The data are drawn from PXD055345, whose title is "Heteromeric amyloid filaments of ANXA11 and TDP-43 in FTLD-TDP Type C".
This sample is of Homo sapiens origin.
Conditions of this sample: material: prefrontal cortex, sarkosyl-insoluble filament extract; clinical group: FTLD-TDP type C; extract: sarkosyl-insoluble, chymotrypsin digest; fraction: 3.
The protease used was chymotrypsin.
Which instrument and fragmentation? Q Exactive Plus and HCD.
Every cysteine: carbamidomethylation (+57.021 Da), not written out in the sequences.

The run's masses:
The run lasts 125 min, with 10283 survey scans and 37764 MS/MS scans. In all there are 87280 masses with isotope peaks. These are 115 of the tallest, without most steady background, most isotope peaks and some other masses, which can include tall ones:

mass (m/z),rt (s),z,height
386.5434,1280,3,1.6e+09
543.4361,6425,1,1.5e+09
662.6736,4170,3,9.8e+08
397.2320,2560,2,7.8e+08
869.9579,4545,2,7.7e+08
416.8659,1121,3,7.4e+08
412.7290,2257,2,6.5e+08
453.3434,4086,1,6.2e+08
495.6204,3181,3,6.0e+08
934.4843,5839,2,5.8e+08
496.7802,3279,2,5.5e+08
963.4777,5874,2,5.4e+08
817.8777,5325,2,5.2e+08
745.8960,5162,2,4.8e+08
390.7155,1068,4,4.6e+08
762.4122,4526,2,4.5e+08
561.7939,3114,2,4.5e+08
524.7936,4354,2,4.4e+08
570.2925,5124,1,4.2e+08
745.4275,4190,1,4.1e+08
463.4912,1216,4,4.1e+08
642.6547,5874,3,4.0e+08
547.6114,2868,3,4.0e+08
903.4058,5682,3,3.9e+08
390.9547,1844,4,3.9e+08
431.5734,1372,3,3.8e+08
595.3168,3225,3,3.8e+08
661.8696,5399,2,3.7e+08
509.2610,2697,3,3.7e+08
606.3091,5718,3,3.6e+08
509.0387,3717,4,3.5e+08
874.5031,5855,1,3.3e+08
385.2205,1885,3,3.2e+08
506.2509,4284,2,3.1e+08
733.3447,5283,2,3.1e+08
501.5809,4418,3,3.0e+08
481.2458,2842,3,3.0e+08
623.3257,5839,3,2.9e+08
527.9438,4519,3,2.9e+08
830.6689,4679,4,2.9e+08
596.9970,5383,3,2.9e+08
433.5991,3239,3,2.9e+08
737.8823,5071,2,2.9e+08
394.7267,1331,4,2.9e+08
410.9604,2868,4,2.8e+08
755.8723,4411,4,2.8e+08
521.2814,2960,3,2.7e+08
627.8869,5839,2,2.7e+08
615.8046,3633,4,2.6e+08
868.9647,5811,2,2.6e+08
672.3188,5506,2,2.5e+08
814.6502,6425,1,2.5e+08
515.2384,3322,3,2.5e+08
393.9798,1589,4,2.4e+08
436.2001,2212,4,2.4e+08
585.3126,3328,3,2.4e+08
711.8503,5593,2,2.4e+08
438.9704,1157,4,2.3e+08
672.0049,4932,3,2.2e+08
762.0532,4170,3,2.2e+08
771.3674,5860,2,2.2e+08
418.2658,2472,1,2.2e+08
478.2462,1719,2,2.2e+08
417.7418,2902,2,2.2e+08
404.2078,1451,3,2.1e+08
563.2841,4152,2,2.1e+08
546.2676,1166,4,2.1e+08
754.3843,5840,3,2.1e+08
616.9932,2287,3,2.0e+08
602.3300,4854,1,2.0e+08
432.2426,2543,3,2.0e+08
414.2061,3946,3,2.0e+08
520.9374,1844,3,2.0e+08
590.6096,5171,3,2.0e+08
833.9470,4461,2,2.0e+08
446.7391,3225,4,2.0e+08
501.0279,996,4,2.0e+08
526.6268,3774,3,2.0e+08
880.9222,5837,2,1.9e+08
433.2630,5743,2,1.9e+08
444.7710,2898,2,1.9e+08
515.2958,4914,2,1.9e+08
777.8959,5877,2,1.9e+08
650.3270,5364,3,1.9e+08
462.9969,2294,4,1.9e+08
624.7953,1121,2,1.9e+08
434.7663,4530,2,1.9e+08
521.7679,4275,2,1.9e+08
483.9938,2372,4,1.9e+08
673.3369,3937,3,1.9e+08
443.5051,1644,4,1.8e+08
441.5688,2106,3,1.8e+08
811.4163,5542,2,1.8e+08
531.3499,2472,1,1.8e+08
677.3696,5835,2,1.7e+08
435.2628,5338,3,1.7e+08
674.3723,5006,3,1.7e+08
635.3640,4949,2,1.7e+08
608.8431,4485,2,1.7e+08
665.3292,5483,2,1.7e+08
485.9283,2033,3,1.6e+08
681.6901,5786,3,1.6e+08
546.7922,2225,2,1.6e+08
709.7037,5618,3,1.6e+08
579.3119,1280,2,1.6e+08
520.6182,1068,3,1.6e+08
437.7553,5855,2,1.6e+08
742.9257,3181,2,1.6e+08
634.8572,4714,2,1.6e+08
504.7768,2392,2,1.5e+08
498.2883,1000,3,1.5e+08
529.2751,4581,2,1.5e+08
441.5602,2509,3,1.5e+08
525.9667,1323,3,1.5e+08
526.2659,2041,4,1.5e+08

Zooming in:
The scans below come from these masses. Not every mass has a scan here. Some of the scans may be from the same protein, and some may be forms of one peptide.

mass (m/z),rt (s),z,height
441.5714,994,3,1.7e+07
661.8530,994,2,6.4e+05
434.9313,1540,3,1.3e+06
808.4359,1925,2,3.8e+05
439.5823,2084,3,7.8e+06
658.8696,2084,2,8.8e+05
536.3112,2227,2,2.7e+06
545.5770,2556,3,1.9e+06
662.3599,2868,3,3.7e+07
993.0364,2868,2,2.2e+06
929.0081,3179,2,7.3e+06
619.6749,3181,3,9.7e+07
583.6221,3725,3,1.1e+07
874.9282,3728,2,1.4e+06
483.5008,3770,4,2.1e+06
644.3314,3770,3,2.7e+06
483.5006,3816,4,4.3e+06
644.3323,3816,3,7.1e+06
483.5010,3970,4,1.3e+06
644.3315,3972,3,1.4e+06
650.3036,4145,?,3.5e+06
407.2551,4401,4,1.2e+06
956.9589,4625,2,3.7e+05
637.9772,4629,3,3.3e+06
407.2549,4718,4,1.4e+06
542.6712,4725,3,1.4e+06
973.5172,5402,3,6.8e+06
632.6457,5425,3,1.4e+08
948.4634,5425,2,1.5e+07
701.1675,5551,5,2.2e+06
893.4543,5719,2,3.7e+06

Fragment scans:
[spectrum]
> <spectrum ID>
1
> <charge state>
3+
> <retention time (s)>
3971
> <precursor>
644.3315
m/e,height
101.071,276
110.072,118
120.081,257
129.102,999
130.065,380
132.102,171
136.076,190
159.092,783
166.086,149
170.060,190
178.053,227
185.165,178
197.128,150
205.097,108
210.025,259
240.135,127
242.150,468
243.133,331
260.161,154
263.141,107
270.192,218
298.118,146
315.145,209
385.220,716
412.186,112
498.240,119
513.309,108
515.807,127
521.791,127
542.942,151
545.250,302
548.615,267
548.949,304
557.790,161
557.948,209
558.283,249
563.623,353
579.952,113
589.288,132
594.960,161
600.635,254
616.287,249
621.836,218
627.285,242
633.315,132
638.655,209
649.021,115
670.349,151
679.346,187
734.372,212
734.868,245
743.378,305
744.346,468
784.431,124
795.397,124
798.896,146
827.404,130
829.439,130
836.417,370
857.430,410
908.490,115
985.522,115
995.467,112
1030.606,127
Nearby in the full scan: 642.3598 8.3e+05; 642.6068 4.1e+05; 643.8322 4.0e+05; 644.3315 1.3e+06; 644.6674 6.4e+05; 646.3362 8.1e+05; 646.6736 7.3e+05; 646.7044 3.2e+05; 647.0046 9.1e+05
Hits: {"RLDCAQLKEKN(deam)QWQL": 0.95}
Source protein: 2',3'-cyclic-nucleotide 3'-phosphodiesterase (CNP, P09543)
Peaks accounted for: imm. Q 101.071 | y1 132.102 | imm. W 159.092 | y2-H2O 242.150 | y2-NH3 243.133 | y2 260.161 | b2 270.192 | internal QW 315.145 | b3 385.220 | b4 545.250 | b9^2+ 557.790 | b5 616.287 | b10^2+ 621.836 | precursor-NH3^3+ 638.655 | b11-H2O^2+ 670.349 | b11^2+ 679.346 | b12-H2O^2+ 734.372 | b12-NH3^2+ 734.868 | b12^2+ 743.378 | b6 744.346 | b13-H2O^2+ 827.404 | a7 829.439 | b13^2+ 836.417 | b7 857.430 | b8 985.522

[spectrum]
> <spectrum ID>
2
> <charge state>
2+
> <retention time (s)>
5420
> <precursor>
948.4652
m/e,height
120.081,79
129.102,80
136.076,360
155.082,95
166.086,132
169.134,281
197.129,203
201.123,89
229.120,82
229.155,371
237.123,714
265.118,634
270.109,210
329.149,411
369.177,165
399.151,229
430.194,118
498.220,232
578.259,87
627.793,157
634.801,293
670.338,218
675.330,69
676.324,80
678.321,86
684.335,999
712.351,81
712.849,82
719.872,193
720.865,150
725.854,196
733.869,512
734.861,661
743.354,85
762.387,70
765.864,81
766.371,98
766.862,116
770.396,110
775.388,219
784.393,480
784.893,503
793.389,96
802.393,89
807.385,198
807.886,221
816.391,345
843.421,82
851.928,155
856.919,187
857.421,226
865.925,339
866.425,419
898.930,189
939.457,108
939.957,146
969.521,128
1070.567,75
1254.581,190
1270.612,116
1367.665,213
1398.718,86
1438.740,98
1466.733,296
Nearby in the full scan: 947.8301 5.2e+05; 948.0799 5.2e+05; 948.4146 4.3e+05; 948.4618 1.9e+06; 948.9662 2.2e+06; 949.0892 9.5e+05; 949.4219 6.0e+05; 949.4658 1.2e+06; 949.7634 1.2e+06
Hits: {"VPGDEPREKMDLVTYF": 0.99}
Source protein: 2',3'-cyclic-nucleotide 3'-phosphodiesterase (CNP, P09543)
Peaks accounted for: imm. F 120.081 | imm. Y 136.076 | internal PG 155.082 | y1 166.086 | a2 169.134 | b2 197.129 | internal VT 201.123 | internal DL 229.120 | internal TY-CO 237.123 | internal TY 265.118 | internal PGD 270.109 | y2 329.149 | b4 369.177 | internal PGDE 399.151 | y3 430.194 | b5 498.220 | b11^2+ 627.793 | b12-H2O^2+ 675.330 | b12^2+ 684.335 | b13^2+ 733.869 | b14-H2O^2+ 775.388 | b14^2+ 784.393 | b14^2+ iso1 784.893 | b15-H2O^2+ 856.919 | b15-H2O^2+ iso1 857.421 | b15^2+ 865.925 | b15^2+ iso1 866.425 | y15^2+ 898.930 | precursor-H2O^2+ 939.457 | precursor-NH3^2+ 939.957 | b11 1254.581 | b12 1367.665 | y11 1398.718 | a13 1438.740 | b13 1466.733

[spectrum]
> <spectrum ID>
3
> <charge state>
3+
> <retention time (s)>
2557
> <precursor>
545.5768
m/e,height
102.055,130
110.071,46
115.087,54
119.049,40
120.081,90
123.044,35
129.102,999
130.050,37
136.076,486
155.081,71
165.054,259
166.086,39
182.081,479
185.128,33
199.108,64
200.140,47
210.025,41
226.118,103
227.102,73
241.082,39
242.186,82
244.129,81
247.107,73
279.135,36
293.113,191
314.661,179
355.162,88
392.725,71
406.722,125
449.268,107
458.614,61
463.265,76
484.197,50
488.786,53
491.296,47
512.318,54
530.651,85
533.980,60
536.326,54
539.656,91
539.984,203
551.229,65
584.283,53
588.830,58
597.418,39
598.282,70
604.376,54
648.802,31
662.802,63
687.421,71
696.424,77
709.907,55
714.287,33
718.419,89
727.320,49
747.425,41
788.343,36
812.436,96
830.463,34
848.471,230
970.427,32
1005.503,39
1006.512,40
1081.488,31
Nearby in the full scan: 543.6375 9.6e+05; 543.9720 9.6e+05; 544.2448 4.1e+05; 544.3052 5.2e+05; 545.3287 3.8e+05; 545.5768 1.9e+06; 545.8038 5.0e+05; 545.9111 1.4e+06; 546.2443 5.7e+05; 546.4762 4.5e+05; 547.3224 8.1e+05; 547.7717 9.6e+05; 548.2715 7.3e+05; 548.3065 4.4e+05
Hits: {"KFCDYGKAPGAEEY": 0.90}
Source protein: 2',3'-cyclic-nucleotide 3'-phosphodiesterase (CNP, P09543)
Peaks accounted for: imm. E 102.055 | imm. F 120.081 | imm. Y 136.076 | y1 182.081 | internal APG 226.118 | y2-H2O 293.113 | internal PGAE 355.162 | b4 551.229 | b11^2+ 598.282 | b12^2+ 662.802 | b5 714.287 | b13^2+ 727.320 | b8 970.427

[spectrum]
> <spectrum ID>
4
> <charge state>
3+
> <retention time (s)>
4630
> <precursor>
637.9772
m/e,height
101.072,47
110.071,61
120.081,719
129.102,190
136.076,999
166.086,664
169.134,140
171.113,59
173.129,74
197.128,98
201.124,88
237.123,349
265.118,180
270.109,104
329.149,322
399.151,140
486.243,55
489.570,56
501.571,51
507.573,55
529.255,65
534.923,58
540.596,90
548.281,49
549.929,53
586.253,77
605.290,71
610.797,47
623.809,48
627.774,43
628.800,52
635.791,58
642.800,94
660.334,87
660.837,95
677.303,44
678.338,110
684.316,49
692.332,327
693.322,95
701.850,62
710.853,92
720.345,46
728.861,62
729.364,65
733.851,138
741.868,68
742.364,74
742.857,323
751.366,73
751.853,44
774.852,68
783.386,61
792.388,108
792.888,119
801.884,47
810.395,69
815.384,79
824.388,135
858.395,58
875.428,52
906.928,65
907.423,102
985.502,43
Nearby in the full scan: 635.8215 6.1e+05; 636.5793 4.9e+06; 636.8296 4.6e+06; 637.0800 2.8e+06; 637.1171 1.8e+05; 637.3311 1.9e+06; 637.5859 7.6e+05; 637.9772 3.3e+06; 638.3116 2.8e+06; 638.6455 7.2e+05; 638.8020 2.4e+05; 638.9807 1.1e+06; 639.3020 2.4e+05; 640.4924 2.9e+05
Compared with scan 2, the neutral mass is about 15.99 Da heavier. Shared peaks include that scan's b2, y1 and y2. Shifted by that mass, divided by the ion's charge: that scan's b11^2+ to 635.791, b12^2+ to 692.332, b13^2+ to 741.868, b14^2+ to 792.388, y15^2+ to 906.928.
Hits: {"VPGDEPREKM(ox)DLVTYF": 0.99}
Source protein: 2',3'-cyclic-nucleotide 3'-phosphodiesterase (CNP, P09543)
Peaks accounted for: imm. F 120.081 | imm. Y 136.076 | y1 166.086 | a2 169.134 | internal VT-CO 173.129 | b2 197.128 | internal VT 201.124 | internal TY-CO 237.123 | internal TY 265.118 | internal PGD 270.109 | y2 329.149 | internal PGDE 399.151 | b11^2+ 635.791 | b12^2+ 692.332 | b13^2+ 741.868 | b13^2+ iso1 742.364 | b7 751.366 | b14-H2O^2+ 783.386 | b14^2+ 792.388 | b14^2+ iso1 792.888 | y14^2+ 858.395 | y15^2+ 906.928 | y15^2+ iso1 907.423

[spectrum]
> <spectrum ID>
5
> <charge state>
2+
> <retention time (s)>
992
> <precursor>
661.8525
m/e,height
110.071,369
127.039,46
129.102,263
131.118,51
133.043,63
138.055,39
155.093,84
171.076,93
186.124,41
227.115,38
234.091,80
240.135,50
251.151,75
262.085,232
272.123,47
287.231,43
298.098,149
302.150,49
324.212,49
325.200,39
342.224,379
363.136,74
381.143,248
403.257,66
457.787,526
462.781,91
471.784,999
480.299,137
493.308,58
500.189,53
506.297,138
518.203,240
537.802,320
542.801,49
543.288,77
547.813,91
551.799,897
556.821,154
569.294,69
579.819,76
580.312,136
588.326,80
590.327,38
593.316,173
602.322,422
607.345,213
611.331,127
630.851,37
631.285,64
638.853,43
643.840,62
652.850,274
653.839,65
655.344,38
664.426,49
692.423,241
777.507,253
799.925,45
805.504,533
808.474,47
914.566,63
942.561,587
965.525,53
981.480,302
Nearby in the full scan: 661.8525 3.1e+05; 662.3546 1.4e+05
Hits: {"GKRPPGVLHCTT": 0.99}
Source protein: 2',3'-cyclic-nucleotide 3'-phosphodiesterase (CNP, P09543)
Peaks accounted for: imm. H 110.071 | imm. C(cam) 133.043 | b2 186.124 | internal CT-CO 234.091 | internal LH 251.151 | internal CT 262.085 | internal HC 298.098 | b3-H2O 324.212 | b3-NH3 325.200 | b3 342.224 | y3-H2O 363.136 | y3 381.143 | b8^2+ 403.257 | b9-H2O^2+ 462.781 | b9^2+ 471.784 | y4-H2O 500.189 | y4 518.203 | b10-NH3^2+ 543.288 | b10^2+ 551.799 | y10^2+ 569.294 | b11-H2O^2+ 593.316 | b11^2+ 602.322 | y5 631.285 | precursor-H2O^2+ 652.850 | a7 664.426 | b7 692.423 | a8 777.507 | b8 805.504 | a9 914.566 | b9 942.561 | y9 981.480

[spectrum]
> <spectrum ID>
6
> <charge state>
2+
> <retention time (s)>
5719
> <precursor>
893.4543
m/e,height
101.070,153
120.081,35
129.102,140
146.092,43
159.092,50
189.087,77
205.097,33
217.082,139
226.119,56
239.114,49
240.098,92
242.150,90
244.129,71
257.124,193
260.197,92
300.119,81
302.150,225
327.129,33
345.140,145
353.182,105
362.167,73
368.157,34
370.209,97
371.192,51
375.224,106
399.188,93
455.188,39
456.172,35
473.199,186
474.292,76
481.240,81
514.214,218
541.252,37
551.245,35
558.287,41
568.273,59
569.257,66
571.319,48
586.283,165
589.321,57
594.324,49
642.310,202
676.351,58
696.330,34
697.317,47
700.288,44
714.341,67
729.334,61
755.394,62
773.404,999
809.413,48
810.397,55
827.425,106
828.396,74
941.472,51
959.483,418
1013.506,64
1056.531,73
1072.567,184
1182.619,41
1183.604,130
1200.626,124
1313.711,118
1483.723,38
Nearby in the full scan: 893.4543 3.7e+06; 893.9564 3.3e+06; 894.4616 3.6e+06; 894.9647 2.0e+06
Hits: {"SEQQLQLWPSDVDKL": 0.99}
Source protein: 2',3'-cyclic-nucleotide 3'-phosphodiesterase (CNP, P09543)
Peaks accounted for: imm. Q 101.070 | imm. W 159.092 | a2 189.087 | b2 217.082 | internal QL 242.150 | internal DK 244.129 | internal QQ 257.124 | y2 260.197 | internal PSD 300.119 | b3-H2O 327.129 | b3 345.140 | internal QQL 370.209 | y3 375.224 | internal PSDV 399.188 | b4-H2O 455.188 | b4-NH3 456.172 | b4 473.199 | y4 474.292 | internal PSDVD 514.214 | a5 558.287 | b5-H2O 568.273 | b5-NH3 569.257 | b5 586.283 | y5 589.321 | internal PSDVDK 642.310 | y6 676.351 | b6-H2O 696.330 | b6-NH3 697.317 | b6 714.341 | y7-H2O 755.394 | y7 773.404 | b7-H2O 809.413 | b7-NH3 810.397 | b7 827.425 | y8-H2O 941.472 | y8 959.483 | b8 1013.506 | y9 1072.567 | y10-H2O 1182.619 | y10-NH3 1183.604 | y10 1200.626 | y11 1313.711

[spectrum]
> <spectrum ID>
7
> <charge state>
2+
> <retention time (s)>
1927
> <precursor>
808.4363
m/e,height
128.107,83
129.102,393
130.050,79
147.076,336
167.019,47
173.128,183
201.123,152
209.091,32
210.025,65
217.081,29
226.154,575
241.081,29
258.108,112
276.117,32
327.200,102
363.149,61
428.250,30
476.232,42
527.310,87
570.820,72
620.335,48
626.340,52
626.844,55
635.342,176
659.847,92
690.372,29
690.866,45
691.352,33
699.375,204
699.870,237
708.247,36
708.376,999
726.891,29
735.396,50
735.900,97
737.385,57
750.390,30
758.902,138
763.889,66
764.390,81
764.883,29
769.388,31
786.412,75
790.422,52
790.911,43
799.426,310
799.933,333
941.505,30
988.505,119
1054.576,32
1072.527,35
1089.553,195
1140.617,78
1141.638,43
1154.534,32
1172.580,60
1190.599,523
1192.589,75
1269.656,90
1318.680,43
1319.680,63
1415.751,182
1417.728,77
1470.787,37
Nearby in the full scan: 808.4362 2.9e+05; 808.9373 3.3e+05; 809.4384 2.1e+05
Hits: {"VTPKTTGARVELSEQ": 0.99}
Source protein: 2',3'-cyclic-nucleotide 3'-phosphodiesterase (CNP, P09543)
Peaks accounted for: y1-NH3 130.050 | y1 147.076 | a2 173.128 | b2 201.123 | internal SE 217.081 | internal PK 226.154 | y2-H2O 258.108 | y2 276.117 | internal TPK 327.200 | y3 363.149 | internal TPKT 428.250 | y4 476.232 | b5 527.310 | b11^2+ 570.820 | y12^2+ 659.847 | y13-H2O^2+ 699.375 | y13-NH3^2+ 699.870 | y13^2+ 708.376 | b14-NH3^2+ 726.891 | b14^2+ 735.396 | y14-NH3^2+ 750.390 | y14^2+ 758.902 | precursor-H2O^2+ 799.426 | precursor-NH3^2+ 799.933 | y9 988.505 | y10-NH3 1072.527 | y10 1089.553 | b11 1140.617 | y11-H2O 1172.580 | y11 1190.599 | y12 1318.680 | y12 iso1 1319.680 | y13 1415.751

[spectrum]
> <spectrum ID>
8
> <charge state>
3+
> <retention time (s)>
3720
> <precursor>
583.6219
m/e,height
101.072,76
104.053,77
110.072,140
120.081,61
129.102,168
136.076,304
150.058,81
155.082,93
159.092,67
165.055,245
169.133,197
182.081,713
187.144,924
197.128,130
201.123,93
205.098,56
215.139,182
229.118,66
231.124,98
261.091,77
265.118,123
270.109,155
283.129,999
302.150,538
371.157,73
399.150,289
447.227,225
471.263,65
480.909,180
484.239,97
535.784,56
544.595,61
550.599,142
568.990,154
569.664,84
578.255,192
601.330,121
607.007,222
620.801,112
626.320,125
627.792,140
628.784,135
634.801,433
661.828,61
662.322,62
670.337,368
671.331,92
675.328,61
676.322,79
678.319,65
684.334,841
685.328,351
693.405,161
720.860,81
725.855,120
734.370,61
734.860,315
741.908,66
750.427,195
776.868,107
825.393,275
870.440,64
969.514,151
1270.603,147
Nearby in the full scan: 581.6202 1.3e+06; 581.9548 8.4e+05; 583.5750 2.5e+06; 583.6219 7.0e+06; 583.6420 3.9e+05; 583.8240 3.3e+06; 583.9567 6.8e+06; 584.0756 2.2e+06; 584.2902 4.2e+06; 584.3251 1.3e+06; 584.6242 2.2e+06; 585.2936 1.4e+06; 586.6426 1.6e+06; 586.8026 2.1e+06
Against scan 2, the neutral mass is about 147.07 Da lighter. The peaks in common include that scan's b2, b11^2+ and b12^2+. Shifted by that mass, divided by the ion's charge: scan 2's y2 to 182.081 (y1 here), y3 to 283.129 (y2 here), y15^2+ to 825.393 (y14^2+ here).
Hits: {"VPGDEPREKMDLVTY": 0.99}
Source protein: 2',3'-cyclic-nucleotide 3'-phosphodiesterase (CNP, P09543)
Peaks accounted for: imm. M 104.053 | imm. Y 136.076 | a2 169.133 | y1 182.081 | b2 197.128 | y2-H2O 265.118 | internal PGD 270.109 | y2 283.129 | internal PGDE 399.150 | y14^3+ 550.599 | y10^2+ 626.320 | b11^2+ 627.792 | b12-H2O^2+ 675.328 | b12^2+ 684.334 | y13^2+ 776.868 | y14^2+ 825.393

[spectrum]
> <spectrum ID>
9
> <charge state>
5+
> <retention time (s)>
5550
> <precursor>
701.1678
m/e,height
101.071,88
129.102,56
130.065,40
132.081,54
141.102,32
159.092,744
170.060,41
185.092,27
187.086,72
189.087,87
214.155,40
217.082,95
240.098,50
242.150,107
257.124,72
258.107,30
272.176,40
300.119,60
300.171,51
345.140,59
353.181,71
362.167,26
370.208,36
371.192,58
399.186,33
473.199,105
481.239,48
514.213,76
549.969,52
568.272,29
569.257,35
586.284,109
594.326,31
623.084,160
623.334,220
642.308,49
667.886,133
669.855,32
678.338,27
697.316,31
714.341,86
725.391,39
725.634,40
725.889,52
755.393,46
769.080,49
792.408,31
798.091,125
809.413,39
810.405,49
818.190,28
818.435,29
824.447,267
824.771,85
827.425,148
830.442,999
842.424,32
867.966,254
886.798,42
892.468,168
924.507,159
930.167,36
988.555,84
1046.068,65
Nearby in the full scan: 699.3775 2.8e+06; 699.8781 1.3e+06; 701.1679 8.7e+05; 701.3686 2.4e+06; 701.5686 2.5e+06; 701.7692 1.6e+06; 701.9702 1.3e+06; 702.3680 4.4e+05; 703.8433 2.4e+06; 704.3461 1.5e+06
Relative to scan 6, the neutral mass is about 1715.91 Da heavier. Recurring here: scan 6's b2, b3, b4, b5, b6 and b7.
Hits: {"SEQQLQLWPSDVDKLSPTDNLPRGSRAHITL": 0.99}
Source protein: 2',3'-cyclic-nucleotide 3'-phosphodiesterase (CNP, P09543)
Peaks accounted for: imm. Q 101.071 | imm. W 159.092 | internal PS 185.092 | a2 189.087 | b2 217.082 | internal EQ-H2O 240.098 | y4^2+ 242.150 | internal QQ 257.124 | internal EQ 258.107 | internal LW-CO 272.176 | internal PSD 300.119 | internal LW 300.171 | b3 345.140 | internal QQL 370.208 | internal PSDV 399.186 | b4 473.199 | internal PSDVD 514.213 | y15^3+ 549.969 | b5-H2O 568.272 | b5-NH3 569.257 | b5 586.284 | internal PSDVDK 642.308 | y12^2+ 667.886 | b6-NH3 697.316 | b6 714.341 | y21^3+ 769.080 | y22^3+ 798.091 | b7-H2O 809.413 | b7-NH3 810.405 | y15^2+ 824.447 | b7 827.425 | y23^3+ 830.442 | y16^2+ 867.966 | y24^3+ 892.468 | y17^2+ 924.507 | y25^3+ 930.167 | y18^2+ 988.555 | y19^2+ 1046.068

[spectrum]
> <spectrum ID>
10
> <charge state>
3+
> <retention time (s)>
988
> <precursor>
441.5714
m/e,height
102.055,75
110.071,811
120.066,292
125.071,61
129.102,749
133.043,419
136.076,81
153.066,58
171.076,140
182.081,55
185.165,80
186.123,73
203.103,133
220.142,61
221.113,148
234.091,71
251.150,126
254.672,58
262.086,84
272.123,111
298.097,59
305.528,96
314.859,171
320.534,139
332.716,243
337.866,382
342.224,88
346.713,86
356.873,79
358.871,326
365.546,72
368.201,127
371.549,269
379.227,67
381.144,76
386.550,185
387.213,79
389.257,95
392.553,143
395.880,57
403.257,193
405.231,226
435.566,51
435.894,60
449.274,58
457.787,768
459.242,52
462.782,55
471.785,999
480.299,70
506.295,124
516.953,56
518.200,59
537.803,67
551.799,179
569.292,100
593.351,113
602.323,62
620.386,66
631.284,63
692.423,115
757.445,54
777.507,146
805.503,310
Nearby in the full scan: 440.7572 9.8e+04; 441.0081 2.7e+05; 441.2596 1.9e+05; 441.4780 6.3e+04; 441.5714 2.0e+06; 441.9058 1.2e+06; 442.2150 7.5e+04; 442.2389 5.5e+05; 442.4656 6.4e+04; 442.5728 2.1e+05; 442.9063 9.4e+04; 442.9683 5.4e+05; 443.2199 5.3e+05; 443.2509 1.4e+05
Same neutral mass as scan 5, in a different charge state and at about the same time. The peaks in common include that scan's b8^2+, b9^2+, b10^2+, b11^2+, y3, y4, y5 and y10^2+.
Hits: {"GKRPPGVLHCTT": 0.99}
Source protein: 2',3'-cyclic-nucleotide 3'-phosphodiesterase (CNP, P09543)
Peaks accounted for: y1-H2O 102.055 | imm. H 110.071 | y1 120.066 | imm. C(cam) 133.043 | b2 186.123 | y2-H2O 203.103 | b4^2+ 220.142 | y2 221.113 | b3 342.224 | b7^2+ 346.713 | y3 381.144 | b8^2+ 403.257 | precursor-H2O^3+ 435.566 | precursor-NH3^3+ 435.894 | b9-H2O^2+ 462.782 | b9^2+ 471.785 | y4 518.200 | b10^2+ 551.799 | y10^2+ 569.292 | b6 593.351 | b11^2+ 602.323 | y5 631.284 | b7 692.423 | a8 777.507 | b8 805.503

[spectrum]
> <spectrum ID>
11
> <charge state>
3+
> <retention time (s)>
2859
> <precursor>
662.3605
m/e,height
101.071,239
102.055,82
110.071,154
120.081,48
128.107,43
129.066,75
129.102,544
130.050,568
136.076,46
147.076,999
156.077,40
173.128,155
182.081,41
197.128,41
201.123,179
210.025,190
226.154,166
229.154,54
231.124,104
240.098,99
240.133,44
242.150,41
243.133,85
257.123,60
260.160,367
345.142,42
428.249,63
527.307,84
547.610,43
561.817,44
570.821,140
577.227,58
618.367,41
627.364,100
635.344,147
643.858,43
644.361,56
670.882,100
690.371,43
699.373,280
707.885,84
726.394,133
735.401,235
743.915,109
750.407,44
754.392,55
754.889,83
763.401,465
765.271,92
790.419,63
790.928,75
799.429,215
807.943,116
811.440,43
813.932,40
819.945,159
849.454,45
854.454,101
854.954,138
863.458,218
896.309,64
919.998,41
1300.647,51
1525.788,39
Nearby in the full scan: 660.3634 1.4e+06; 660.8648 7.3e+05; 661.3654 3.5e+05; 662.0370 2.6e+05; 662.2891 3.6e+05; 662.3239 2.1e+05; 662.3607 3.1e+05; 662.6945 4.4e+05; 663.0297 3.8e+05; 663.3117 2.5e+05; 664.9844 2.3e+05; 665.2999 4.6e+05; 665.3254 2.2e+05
Relative to scan 7, this peptide measures about 369.20 Da heavier. Shared peaks include that scan's b2, b11^2+, b14^2+ and y1.
Hits: {"VTPKTTGARVELSEQQLQ": 0.90}
Source protein: 2',3'-cyclic-nucleotide 3'-phosphodiesterase (CNP, P09543)
Peaks accounted for: imm. Q 101.071 | imm. E 102.055 | y1-H2O 129.066 | y1-NH3 130.050 | y1 147.076 | a2 173.128 | b2 201.123 | internal PK 226.154 | y2-H2O 242.150 | y2-NH3 243.133 | internal QQ 257.123 | y2 260.160 | internal SEQ 345.142 | internal TPKT 428.249 | b11-H2O^2+ 561.817 | b11^2+ 570.821 | b12^2+ 627.364 | b13^2+ 670.882 | b14-H2O^2+ 726.394 | b14^2+ 735.401 | b15-H2O^2+ 790.419 | b15-H2O^2+ iso1 790.928 | b15^2+ 799.429 | b16-H2O^2+ 854.454 | b16-H2O^2+ iso1 854.954 | b16^2+ 863.458 | b17^2+ 919.998

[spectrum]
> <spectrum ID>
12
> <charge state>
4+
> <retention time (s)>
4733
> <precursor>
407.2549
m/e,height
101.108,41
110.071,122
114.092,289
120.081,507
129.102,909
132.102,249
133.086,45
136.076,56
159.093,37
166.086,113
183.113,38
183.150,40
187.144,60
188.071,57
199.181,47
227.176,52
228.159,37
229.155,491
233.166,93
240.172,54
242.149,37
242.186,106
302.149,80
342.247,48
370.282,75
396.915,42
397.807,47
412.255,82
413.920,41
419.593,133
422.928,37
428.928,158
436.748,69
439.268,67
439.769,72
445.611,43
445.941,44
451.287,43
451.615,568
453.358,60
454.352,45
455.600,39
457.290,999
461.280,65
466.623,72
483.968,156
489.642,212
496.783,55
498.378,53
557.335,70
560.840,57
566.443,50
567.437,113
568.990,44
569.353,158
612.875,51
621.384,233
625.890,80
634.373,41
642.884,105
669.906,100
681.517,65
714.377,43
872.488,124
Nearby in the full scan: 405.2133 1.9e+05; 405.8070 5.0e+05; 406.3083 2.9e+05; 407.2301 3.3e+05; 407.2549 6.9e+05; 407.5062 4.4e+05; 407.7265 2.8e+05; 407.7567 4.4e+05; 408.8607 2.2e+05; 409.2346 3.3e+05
Hits: {"KKLKPGLEKDFLPL": 0.99}
Source protein: 2',3'-cyclic-nucleotide 3'-phosphodiesterase (CNP, P09543)
Peaks accounted for: a1 101.108 | y1-H2O 114.092 | imm. F 120.081 | b2^2+ 129.102 | y1 132.102 | y2 229.155 | b2-NH3 240.172 | b3 370.282 | b11^3+ 428.928 | b12^3+ 466.623 | b4 498.378 | b10-NH3^2+ 560.840 | b10^2+ 569.353 | b11-NH3^2+ 634.373 | b11^2+ 642.884

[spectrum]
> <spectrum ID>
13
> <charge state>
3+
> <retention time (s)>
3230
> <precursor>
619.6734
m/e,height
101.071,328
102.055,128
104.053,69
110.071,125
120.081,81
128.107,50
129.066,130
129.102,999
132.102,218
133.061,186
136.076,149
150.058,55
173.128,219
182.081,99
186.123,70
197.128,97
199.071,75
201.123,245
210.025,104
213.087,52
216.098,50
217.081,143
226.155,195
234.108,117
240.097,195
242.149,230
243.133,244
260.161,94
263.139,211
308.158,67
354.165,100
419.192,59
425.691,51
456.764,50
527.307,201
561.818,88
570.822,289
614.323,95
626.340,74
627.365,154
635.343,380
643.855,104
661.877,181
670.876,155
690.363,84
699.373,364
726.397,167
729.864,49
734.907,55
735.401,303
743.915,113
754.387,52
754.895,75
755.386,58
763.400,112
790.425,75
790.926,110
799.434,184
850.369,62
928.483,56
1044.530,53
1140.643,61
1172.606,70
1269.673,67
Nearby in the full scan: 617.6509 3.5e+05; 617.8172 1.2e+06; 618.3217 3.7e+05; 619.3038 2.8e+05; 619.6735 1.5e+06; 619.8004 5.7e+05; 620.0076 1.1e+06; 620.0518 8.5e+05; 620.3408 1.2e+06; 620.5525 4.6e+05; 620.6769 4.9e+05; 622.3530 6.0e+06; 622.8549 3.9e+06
Against scan 11, this peptide measures about 128.06 Da lighter. Recurring here: that scan's b2, b11^2+, b12^2+, b13^2+, b14^2+ and b15^2+. Moved by the same mass: scan 11's y2 to 132.102 (y1 here).
Hits: {"VTPKTTGARVELSEQQL": 0.99}
Source protein: 2',3'-cyclic-nucleotide 3'-phosphodiesterase (CNP, P09543)
Peaks accounted for: imm. Q 101.071 | imm. E 102.055 | y1 132.102 | a2 173.128 | b2 201.123 | y2-H2O 242.149 | y2-NH3 243.133 | y2 260.161 | b9^2+ 456.764 | b11-H2O^2+ 561.818 | b11^2+ 570.822 | b12^2+ 627.365 | b13-H2O^2+ 661.877 | b13^2+ 670.876 | y6-H2O 699.373 | b14-H2O^2+ 726.397 | b14^2+ 735.401 | b15-H2O^2+ 790.425 | b15-NH3^2+ 790.926 | b15^2+ 799.434 | b11 1140.643

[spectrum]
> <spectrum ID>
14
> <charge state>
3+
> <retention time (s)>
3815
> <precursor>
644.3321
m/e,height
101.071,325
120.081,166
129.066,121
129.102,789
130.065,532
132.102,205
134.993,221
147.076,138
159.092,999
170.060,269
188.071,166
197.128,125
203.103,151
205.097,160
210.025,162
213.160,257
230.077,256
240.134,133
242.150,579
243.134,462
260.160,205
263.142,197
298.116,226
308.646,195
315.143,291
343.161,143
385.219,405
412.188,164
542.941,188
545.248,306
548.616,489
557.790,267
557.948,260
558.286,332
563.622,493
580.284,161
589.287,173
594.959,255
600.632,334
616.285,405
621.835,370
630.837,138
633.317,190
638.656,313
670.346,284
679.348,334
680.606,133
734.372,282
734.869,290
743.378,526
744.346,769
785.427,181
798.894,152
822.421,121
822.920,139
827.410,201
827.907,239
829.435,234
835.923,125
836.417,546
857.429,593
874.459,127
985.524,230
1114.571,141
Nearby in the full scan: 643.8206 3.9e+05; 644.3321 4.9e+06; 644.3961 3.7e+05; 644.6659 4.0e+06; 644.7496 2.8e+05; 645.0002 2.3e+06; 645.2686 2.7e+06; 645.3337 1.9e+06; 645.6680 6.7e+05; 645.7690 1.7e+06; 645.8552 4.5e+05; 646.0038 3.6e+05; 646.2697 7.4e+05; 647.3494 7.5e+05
The same precursor as scan 1, but 3 min earlier. Shared peaks include scan 1's b8, b9^2+, b10^2+, b11^2+, b12^2+, b13^2+, y1 and y2.
Hits: {"RLDCAQLKEKN(deam)QWQL": 0.90}
Source protein: 2',3'-cyclic-nucleotide 3'-phosphodiesterase (CNP, P09543)
Peaks accounted for: imm. Q 101.071 | y1 132.102 | imm. W 159.092 | y2-H2O 242.150 | y2-NH3 243.134 | y2 260.160 | b5^2+ 308.646 | internal QW 315.143 | b3 385.219 | b4 545.248 | b9^2+ 557.790 | b5 616.285 | b10^2+ 621.835 | precursor-NH3^3+ 638.656 | b11-H2O^2+ 670.346 | b11^2+ 679.348 | b12-H2O^2+ 734.372 | b12-NH3^2+ 734.869 | b12^2+ 743.378 | b6 744.346 | b13-H2O^2+ 827.410 | b13-NH3^2+ 827.907 | a7 829.435 | b13^2+ 836.417 | b7 857.429 | b8 985.524 | b9 1114.571

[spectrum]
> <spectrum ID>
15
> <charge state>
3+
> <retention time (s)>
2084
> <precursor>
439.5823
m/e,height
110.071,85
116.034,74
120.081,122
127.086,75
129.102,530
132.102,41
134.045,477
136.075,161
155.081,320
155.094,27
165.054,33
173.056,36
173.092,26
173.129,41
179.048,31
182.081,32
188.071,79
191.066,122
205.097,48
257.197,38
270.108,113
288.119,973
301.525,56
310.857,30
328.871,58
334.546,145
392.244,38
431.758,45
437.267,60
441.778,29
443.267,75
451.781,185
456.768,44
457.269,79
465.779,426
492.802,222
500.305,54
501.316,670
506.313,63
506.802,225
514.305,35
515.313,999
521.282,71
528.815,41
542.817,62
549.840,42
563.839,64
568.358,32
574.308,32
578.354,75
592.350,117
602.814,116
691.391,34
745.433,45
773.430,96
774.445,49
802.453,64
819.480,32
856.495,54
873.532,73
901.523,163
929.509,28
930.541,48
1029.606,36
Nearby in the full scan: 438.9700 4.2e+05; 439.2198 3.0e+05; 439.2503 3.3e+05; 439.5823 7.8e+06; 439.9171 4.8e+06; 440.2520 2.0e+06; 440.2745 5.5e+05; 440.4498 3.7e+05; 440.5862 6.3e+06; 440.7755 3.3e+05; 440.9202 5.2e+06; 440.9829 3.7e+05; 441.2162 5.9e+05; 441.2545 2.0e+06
Hits: {"KKELRQFVPGD": 0.99}
Source protein: 2',3'-cyclic-nucleotide 3'-phosphodiesterase (CNP, P09543)
Peaks accounted for: y1-H2O 116.034 | imm. F 120.081 | internal PG-CO 127.086 | b2^2+ 129.102 | y1 134.045 | internal PG 155.081 | y2-H2O 173.056 | y2 191.066 | b2 257.197 | y3-H2O 270.108 | y3 288.119 | b6^2+ 392.244 | b7-NH3^2+ 457.269 | b7^2+ 465.779 | b8-H2O^2+ 506.313 | b8-NH3^2+ 506.802 | b8^2+ 515.313 | b9^2+ 563.839 | b10^2+ 592.350

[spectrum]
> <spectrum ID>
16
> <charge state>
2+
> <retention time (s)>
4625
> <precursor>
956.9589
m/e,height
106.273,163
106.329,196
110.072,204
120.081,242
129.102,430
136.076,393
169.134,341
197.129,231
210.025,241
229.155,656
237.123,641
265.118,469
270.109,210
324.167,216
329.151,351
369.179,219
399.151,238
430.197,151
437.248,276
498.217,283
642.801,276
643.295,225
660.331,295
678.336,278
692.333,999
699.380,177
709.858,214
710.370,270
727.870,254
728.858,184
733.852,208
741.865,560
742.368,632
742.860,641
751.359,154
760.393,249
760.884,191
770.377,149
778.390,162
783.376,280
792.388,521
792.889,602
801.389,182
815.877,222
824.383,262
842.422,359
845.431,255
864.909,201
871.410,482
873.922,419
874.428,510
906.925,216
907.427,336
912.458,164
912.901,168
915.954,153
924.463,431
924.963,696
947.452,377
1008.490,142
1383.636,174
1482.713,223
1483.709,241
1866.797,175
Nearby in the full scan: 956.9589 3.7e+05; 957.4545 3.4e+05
Hits: {"VPGDEPREKM(ox)DLVTYF via the M+1 peak": 0.99}
Source protein: 2',3'-cyclic-nucleotide 3'-phosphodiesterase (CNP, P09543)
Peaks accounted for: imm. F 120.081 | imm. Y 136.076 | a2 169.134 | b2 197.129 | internal PGD 270.109 | y2 329.151 | b4 369.179 | internal PGDE 399.151 | y3 430.197 | b5 498.217 | b12^2+ 692.333 | b13^2+ 741.865 | b13^2+ iso1 742.368 | b7 751.359 | b14-H2O^2+ 783.376 | b14^2+ 792.388 | b14^2+ iso1 792.889 | b15-H2O^2+ 864.909 | b15^2+ 873.922 | b15^2+ iso1 874.428 | y15^2+ 906.925 | y15^2+ iso1 907.427 | precursor-CH4SO^2+ 924.463 | precursor-CH4SO^2+ iso1 924.963 | precursor-H2O^2+ 947.452 | b12 1383.636 | b13 1482.713 | b13 iso1 1483.709

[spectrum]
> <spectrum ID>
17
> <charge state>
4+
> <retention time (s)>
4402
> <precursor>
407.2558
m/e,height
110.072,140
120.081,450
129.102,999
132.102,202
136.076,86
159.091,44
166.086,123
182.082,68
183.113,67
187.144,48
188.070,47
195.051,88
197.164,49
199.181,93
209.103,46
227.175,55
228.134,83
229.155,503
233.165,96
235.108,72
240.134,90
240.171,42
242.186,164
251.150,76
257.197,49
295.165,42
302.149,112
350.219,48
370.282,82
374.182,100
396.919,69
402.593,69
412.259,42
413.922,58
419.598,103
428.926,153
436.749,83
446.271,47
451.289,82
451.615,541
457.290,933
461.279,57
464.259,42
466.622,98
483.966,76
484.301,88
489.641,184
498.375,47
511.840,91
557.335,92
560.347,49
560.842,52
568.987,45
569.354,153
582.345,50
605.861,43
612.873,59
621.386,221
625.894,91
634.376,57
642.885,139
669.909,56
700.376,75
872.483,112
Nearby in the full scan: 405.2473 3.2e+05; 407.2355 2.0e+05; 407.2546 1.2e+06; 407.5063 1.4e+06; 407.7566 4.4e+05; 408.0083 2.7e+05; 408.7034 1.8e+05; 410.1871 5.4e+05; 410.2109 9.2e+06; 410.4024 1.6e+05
Same precursor as scan 12, but 6 min earlier. Shared peaks include that scan's b3, b4, b10^2+, b11^2+, b11^3+, b12^3+, y1 and y2.
Hits: {"KKLKPGLEKDFLPL": 0.99}
Source protein: 2',3'-cyclic-nucleotide 3'-phosphodiesterase (CNP, P09543)
Peaks accounted for: imm. F 120.081 | b2^2+ 129.102 | y1 132.102 | y2 229.155 | b2-NH3 240.171 | b2 257.197 | b3 370.282 | b11^3+ 428.926 | b12^3+ 466.622 | b4 498.375 | b9^2+ 511.840 | b10-H2O^2+ 560.347 | b10-NH3^2+ 560.842 | b10^2+ 569.354 | b11-NH3^2+ 634.376 | b11^2+ 642.885

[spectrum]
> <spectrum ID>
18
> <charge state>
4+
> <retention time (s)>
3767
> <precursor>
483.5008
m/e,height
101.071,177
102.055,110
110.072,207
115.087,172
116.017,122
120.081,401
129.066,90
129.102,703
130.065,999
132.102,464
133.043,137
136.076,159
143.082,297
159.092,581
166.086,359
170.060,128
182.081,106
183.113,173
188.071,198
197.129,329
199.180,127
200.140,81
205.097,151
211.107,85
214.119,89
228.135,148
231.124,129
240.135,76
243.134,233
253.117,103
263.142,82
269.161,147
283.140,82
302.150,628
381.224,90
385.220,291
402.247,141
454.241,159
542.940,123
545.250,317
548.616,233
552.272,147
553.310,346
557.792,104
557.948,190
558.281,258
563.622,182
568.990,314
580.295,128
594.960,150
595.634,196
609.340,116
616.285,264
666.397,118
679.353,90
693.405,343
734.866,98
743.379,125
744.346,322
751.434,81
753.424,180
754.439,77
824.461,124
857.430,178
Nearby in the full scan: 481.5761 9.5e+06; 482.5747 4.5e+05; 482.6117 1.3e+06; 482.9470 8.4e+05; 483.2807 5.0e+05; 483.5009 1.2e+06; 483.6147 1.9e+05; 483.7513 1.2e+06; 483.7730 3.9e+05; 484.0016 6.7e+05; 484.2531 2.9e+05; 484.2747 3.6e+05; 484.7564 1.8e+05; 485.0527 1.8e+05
Same neutral mass as scan 14, in a different charge state. The peaks in common include scan 14's b4, b5, b6, b7, b9^2+, b11^2+, b12^2+ and y1.
Hits: {"RLDCAQLKEKN(deam)QWQL": 0.85}
Source protein: 2',3'-cyclic-nucleotide 3'-phosphodiesterase (CNP, P09543)
Peaks accounted for: imm. Q 101.071 | imm. E 102.055 | y1 132.102 | imm. C(cam) 133.043 | imm. W 159.092 | y2-NH3 243.134 | b3 385.220 | b4 545.250 | b9^2+ 557.792 | b13^3+ 557.948 | b13^3+ iso1 558.281 | b5 616.285 | b11^2+ 679.353 | b12-NH3^2+ 734.866 | b12^2+ 743.379 | b6 744.346 | b7 857.430

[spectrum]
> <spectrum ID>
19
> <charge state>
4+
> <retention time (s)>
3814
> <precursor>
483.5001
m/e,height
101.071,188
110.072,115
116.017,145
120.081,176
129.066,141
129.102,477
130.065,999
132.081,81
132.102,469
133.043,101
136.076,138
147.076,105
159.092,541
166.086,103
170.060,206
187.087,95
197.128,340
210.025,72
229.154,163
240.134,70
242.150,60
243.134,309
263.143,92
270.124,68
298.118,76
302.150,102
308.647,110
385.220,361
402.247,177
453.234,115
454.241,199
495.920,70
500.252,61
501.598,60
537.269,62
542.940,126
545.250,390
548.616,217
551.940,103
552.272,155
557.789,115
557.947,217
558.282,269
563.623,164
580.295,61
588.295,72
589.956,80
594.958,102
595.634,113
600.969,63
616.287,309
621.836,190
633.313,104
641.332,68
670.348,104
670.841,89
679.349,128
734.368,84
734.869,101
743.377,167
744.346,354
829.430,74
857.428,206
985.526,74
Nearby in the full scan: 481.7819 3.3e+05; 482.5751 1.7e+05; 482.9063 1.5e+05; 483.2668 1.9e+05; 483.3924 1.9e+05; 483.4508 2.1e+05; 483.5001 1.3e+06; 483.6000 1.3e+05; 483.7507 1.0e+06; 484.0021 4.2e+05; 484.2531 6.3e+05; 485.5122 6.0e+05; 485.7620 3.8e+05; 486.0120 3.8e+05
The same neutral mass as scan 1, at another charge, but 3 min earlier. Recurring here: scan 1's b6, b7, b8, b9^2+, b10^2+, b11^2+, b12^2+ and y1.
Hits: {"RLDCAQLKEKN(deam)QWQL": 0.95}
Source protein: 2',3'-cyclic-nucleotide 3'-phosphodiesterase (CNP, P09543)
Peaks accounted for: imm. Q 101.071 | y1 132.102 | imm. C(cam) 133.043 | imm. W 159.092 | y2-H2O 242.150 | y2-NH3 243.134 | b5^2+ 308.647 | b3 385.220 | b11^3+ 453.234 | b12^3+ 495.920 | b4 545.250 | b9^2+ 557.789 | b13^3+ 557.947 | b13^3+ iso1 558.282 | a5 588.295 | b5 616.287 | b10^2+ 621.836 | b11-H2O^2+ 670.348 | b11-NH3^2+ 670.841 | b11^2+ 679.349 | b12-H2O^2+ 734.368 | b12-NH3^2+ 734.869 | b12^2+ 743.377 | b6 744.346 | a7 829.430 | b7 857.428 | b8 985.526

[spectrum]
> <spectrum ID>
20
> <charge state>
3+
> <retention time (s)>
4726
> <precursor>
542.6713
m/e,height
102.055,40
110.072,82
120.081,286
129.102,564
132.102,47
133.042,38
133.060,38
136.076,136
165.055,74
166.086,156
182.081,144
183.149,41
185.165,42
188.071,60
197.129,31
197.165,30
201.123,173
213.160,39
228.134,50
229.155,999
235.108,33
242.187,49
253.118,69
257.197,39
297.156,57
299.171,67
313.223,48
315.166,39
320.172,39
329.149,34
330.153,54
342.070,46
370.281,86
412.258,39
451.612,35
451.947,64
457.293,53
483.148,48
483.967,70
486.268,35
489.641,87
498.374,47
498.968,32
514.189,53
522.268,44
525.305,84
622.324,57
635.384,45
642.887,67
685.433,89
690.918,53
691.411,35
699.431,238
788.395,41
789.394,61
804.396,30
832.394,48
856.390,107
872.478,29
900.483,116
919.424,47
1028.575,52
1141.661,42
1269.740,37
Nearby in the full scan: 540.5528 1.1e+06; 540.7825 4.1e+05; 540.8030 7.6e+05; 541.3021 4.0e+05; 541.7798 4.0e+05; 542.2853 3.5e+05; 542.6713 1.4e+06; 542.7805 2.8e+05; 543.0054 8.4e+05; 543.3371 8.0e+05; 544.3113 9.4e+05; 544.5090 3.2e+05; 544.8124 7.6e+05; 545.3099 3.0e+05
Same neutral mass as scan 12, in a different charge state and at about the same time. Recurring here: that scan's b2^2+, b3, b4, b11^2+, y1 and y2.
Hits: {"KKLKPGLEKDFLPL": 0.90}
Source protein: 2',3'-cyclic-nucleotide 3'-phosphodiesterase (CNP, P09543)
Peaks accounted for: imm. E 102.055 | imm. F 120.081 | b2^2+ 129.102 | y1 132.102 | y2 229.155 | internal KL 242.187 | b2 257.197 | b3 370.281 | b4 498.374 | internal PGLEK 525.305 | b11^2+ 642.887 | b12-NH3^2+ 690.918 | b12^2+ 699.431

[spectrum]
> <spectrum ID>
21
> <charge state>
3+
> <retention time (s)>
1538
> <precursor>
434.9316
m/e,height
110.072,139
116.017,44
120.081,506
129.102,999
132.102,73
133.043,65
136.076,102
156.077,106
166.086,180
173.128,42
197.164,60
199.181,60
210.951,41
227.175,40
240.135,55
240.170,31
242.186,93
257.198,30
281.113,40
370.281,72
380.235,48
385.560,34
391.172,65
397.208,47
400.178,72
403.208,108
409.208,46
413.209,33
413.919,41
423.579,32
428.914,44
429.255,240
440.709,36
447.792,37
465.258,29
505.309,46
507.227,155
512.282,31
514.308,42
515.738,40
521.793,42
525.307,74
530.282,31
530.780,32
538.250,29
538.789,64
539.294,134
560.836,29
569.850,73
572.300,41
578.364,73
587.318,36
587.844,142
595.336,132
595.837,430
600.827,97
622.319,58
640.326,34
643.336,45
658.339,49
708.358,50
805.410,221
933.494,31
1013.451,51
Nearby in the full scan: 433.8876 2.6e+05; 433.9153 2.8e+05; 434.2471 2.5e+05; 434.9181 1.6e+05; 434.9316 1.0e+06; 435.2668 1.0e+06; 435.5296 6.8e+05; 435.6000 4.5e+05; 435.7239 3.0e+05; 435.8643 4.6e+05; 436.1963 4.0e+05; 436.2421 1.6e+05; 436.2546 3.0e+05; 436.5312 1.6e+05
Against scan 20, the neutral mass is about 323.22 Da lighter. Shared peaks include scan 20's b2, b2^2+ and b3.
Hits: {"KKLKPGLEKDF": 0.99}
Source protein: 2',3'-cyclic-nucleotide 3'-phosphodiesterase (CNP, P09543)
Peaks accounted for: imm. F 120.081 | b2^2+ 129.102 | y1 166.086 | b2-NH3 240.170 | internal KL 242.186 | b2 257.198 | y2 281.113 | b3 370.281 | internal PGLE 397.208 | y7^2+ 403.208 | y3 409.208 | precursor-NH3^3+ 429.255 | b8^2+ 447.792 | internal PGLEK 525.307 | y4 538.250 | b10-NH3^2+ 560.836 | y10^2+ 587.844 | internal PGLEKD 640.326 | y6 708.358 | y7 805.410

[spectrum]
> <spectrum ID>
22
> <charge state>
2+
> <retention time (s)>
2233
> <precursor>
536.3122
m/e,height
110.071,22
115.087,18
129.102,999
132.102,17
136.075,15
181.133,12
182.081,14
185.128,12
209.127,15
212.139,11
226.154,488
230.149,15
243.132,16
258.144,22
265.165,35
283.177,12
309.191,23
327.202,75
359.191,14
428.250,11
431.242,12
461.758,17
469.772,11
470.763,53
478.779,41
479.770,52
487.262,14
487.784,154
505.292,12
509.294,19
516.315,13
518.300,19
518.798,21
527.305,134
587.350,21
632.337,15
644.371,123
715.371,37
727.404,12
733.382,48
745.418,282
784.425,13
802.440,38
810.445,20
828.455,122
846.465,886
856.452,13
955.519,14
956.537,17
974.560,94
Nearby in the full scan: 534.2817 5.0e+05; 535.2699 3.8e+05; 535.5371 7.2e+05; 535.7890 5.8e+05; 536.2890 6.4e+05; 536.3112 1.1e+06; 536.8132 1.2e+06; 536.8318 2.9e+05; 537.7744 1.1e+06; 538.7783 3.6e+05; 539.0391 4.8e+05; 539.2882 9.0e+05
Hits: {"PKTTGARVEL": 0.99}
Source protein: 2',3'-cyclic-nucleotide 3'-phosphodiesterase (CNP, P09543)
Peaks accounted for: y1 132.102 | b2-NH3 209.127 | internal KT-H2O 212.139 | b2 226.154 | internal KT 230.149 | y2-H2O 243.132 | b3-H2O 309.191 | b3 327.202 | b4 428.250 | b9-H2O^2+ 461.758 | b9^2+ 470.763 | y9-H2O^2+ 478.779 | y9^2+ 487.784 | y4 516.315 | precursor-H2O^2+ 527.305 | y5 587.350 | y6 644.371 | y7-H2O 727.404 | y7 745.418 | y8-H2O 828.455 | y8 846.465 | y9 974.560

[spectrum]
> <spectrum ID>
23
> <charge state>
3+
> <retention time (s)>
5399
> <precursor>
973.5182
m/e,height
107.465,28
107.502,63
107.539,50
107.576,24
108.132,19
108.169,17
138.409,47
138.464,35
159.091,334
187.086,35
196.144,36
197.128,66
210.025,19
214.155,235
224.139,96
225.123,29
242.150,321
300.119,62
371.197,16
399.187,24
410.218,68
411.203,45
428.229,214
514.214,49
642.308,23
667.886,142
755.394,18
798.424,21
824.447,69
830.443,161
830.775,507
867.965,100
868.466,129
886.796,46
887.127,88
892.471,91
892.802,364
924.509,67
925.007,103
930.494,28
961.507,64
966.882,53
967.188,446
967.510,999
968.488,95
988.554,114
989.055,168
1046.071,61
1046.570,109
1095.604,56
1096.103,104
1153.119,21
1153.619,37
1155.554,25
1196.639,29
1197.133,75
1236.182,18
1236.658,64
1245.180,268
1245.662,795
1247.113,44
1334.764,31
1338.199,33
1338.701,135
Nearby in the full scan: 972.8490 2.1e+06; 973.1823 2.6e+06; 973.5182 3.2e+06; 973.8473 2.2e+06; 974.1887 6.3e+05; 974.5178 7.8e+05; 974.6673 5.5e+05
Hits: {"QLWPSDVDKLSPTDNLPRGSRAHITL via the M+2 peak": 0.90}
Source protein: 2',3'-cyclic-nucleotide 3'-phosphodiesterase (CNP, P09543)
Peaks accounted for: imm. W 159.091 | a2 214.155 | b2-H2O 224.139 | b2-NH3 225.123 | b2 242.150 | internal PSD 300.119 | internal PSDV 399.187 | b3-H2O 410.218 | b3-NH3 411.203 | b3 428.229 | internal PSDVD 514.214 | internal PSDVDK 642.308 | y12^2+ 667.886 | y15^2+ 824.447 | y23^3+ 830.443 | y23^3+ iso1 830.775 | y16^2+ 867.965 | y16^2+ iso1 868.466 | y24^3+ 892.471 | y24^3+ iso1 892.802 | y17^2+ 924.509 | y17^2+ iso1 925.007 | y18^2+ 988.554 | y18^2+ iso1 989.055 | y19^2+ 1046.071 | y19^2+ iso1 1046.570 | y20^2+ 1095.604 | y20^2+ iso1 1096.103 | y21^2+ 1153.119 | y21^2+ iso1 1153.619 | y22^2+ 1196.639 | y22^2+ iso1 1197.133 | y12 1334.764 | y24^2+ 1338.199 | y24^2+ iso1 1338.701

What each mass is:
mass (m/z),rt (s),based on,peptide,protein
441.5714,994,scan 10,GKRPPGVLHCTT,CNP
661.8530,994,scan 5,GKRPPGVLHCTT,CNP
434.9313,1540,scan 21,KKLKPGLEKDF,CNP
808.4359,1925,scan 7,VTPKTTGARVELSEQ,CNP
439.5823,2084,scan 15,KKELRQFVPGD,CNP
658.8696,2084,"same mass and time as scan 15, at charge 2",KKELRQFVPGD,CNP
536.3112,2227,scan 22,PKTTGARVEL,CNP
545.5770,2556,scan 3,KFCDYGKAPGAEEY,CNP
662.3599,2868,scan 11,VTPKTTGARVELSEQQLQ,CNP
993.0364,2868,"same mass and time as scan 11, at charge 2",VTPKTTGARVELSEQQLQ,CNP
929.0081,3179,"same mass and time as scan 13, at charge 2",VTPKTTGARVELSEQQL,CNP
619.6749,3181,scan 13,VTPKTTGARVELSEQQL,CNP
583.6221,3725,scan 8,VPGDEPREKMDLVTY,CNP
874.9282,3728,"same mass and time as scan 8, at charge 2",VPGDEPREKMDLVTY,CNP
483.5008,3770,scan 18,RLDCAQLKEKN(deam)QWQL,CNP
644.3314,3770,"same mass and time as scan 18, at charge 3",RLDCAQLKEKN(deam)QWQL,CNP
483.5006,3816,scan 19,RLDCAQLKEKN(deam)QWQL,CNP
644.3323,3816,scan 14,RLDCAQLKEKN(deam)QWQL,CNP
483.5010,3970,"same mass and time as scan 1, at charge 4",RLDCAQLKEKN(deam)QWQL,CNP
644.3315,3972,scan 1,RLDCAQLKEKN(deam)QWQL,CNP
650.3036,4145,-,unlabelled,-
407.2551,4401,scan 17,KKLKPGLEKDFLPL,CNP
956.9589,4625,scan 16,VPGDEPREKM(ox)DLVTYF via the M+1 peak,CNP
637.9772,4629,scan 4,VPGDEPREKM(ox)DLVTYF,CNP
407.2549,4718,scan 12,KKLKPGLEKDFLPL,CNP
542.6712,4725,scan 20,KKLKPGLEKDFLPL,CNP
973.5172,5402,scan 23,QLWPSDVDKLSPTDNLPRGSRAHITL via the M+2 peak,CNP
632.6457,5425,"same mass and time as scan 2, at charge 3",VPGDEPREKMDLVTYF,CNP
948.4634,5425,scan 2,VPGDEPREKMDLVTYF,CNP
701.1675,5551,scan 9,SEQQLQLWPSDVDKLSPTDNLPRGSRAHITL,CNP
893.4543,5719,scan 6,SEQQLQLWPSDVDKL,CNP

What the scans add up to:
- Scans 1, 2, 3, 4, 5, 6, 7, 8, 9, 10, 11, 12, 13, 14, 15, 16, 17, 18, 19, 20, 21, 22 and 23: 15 peptides of 2',3'-cyclic-nucleotide 3'-phosphodiesterase (CNP, P09543). These scans cover residues 155-169, 175-188, 220-268 and 291-333 of its 421 residues.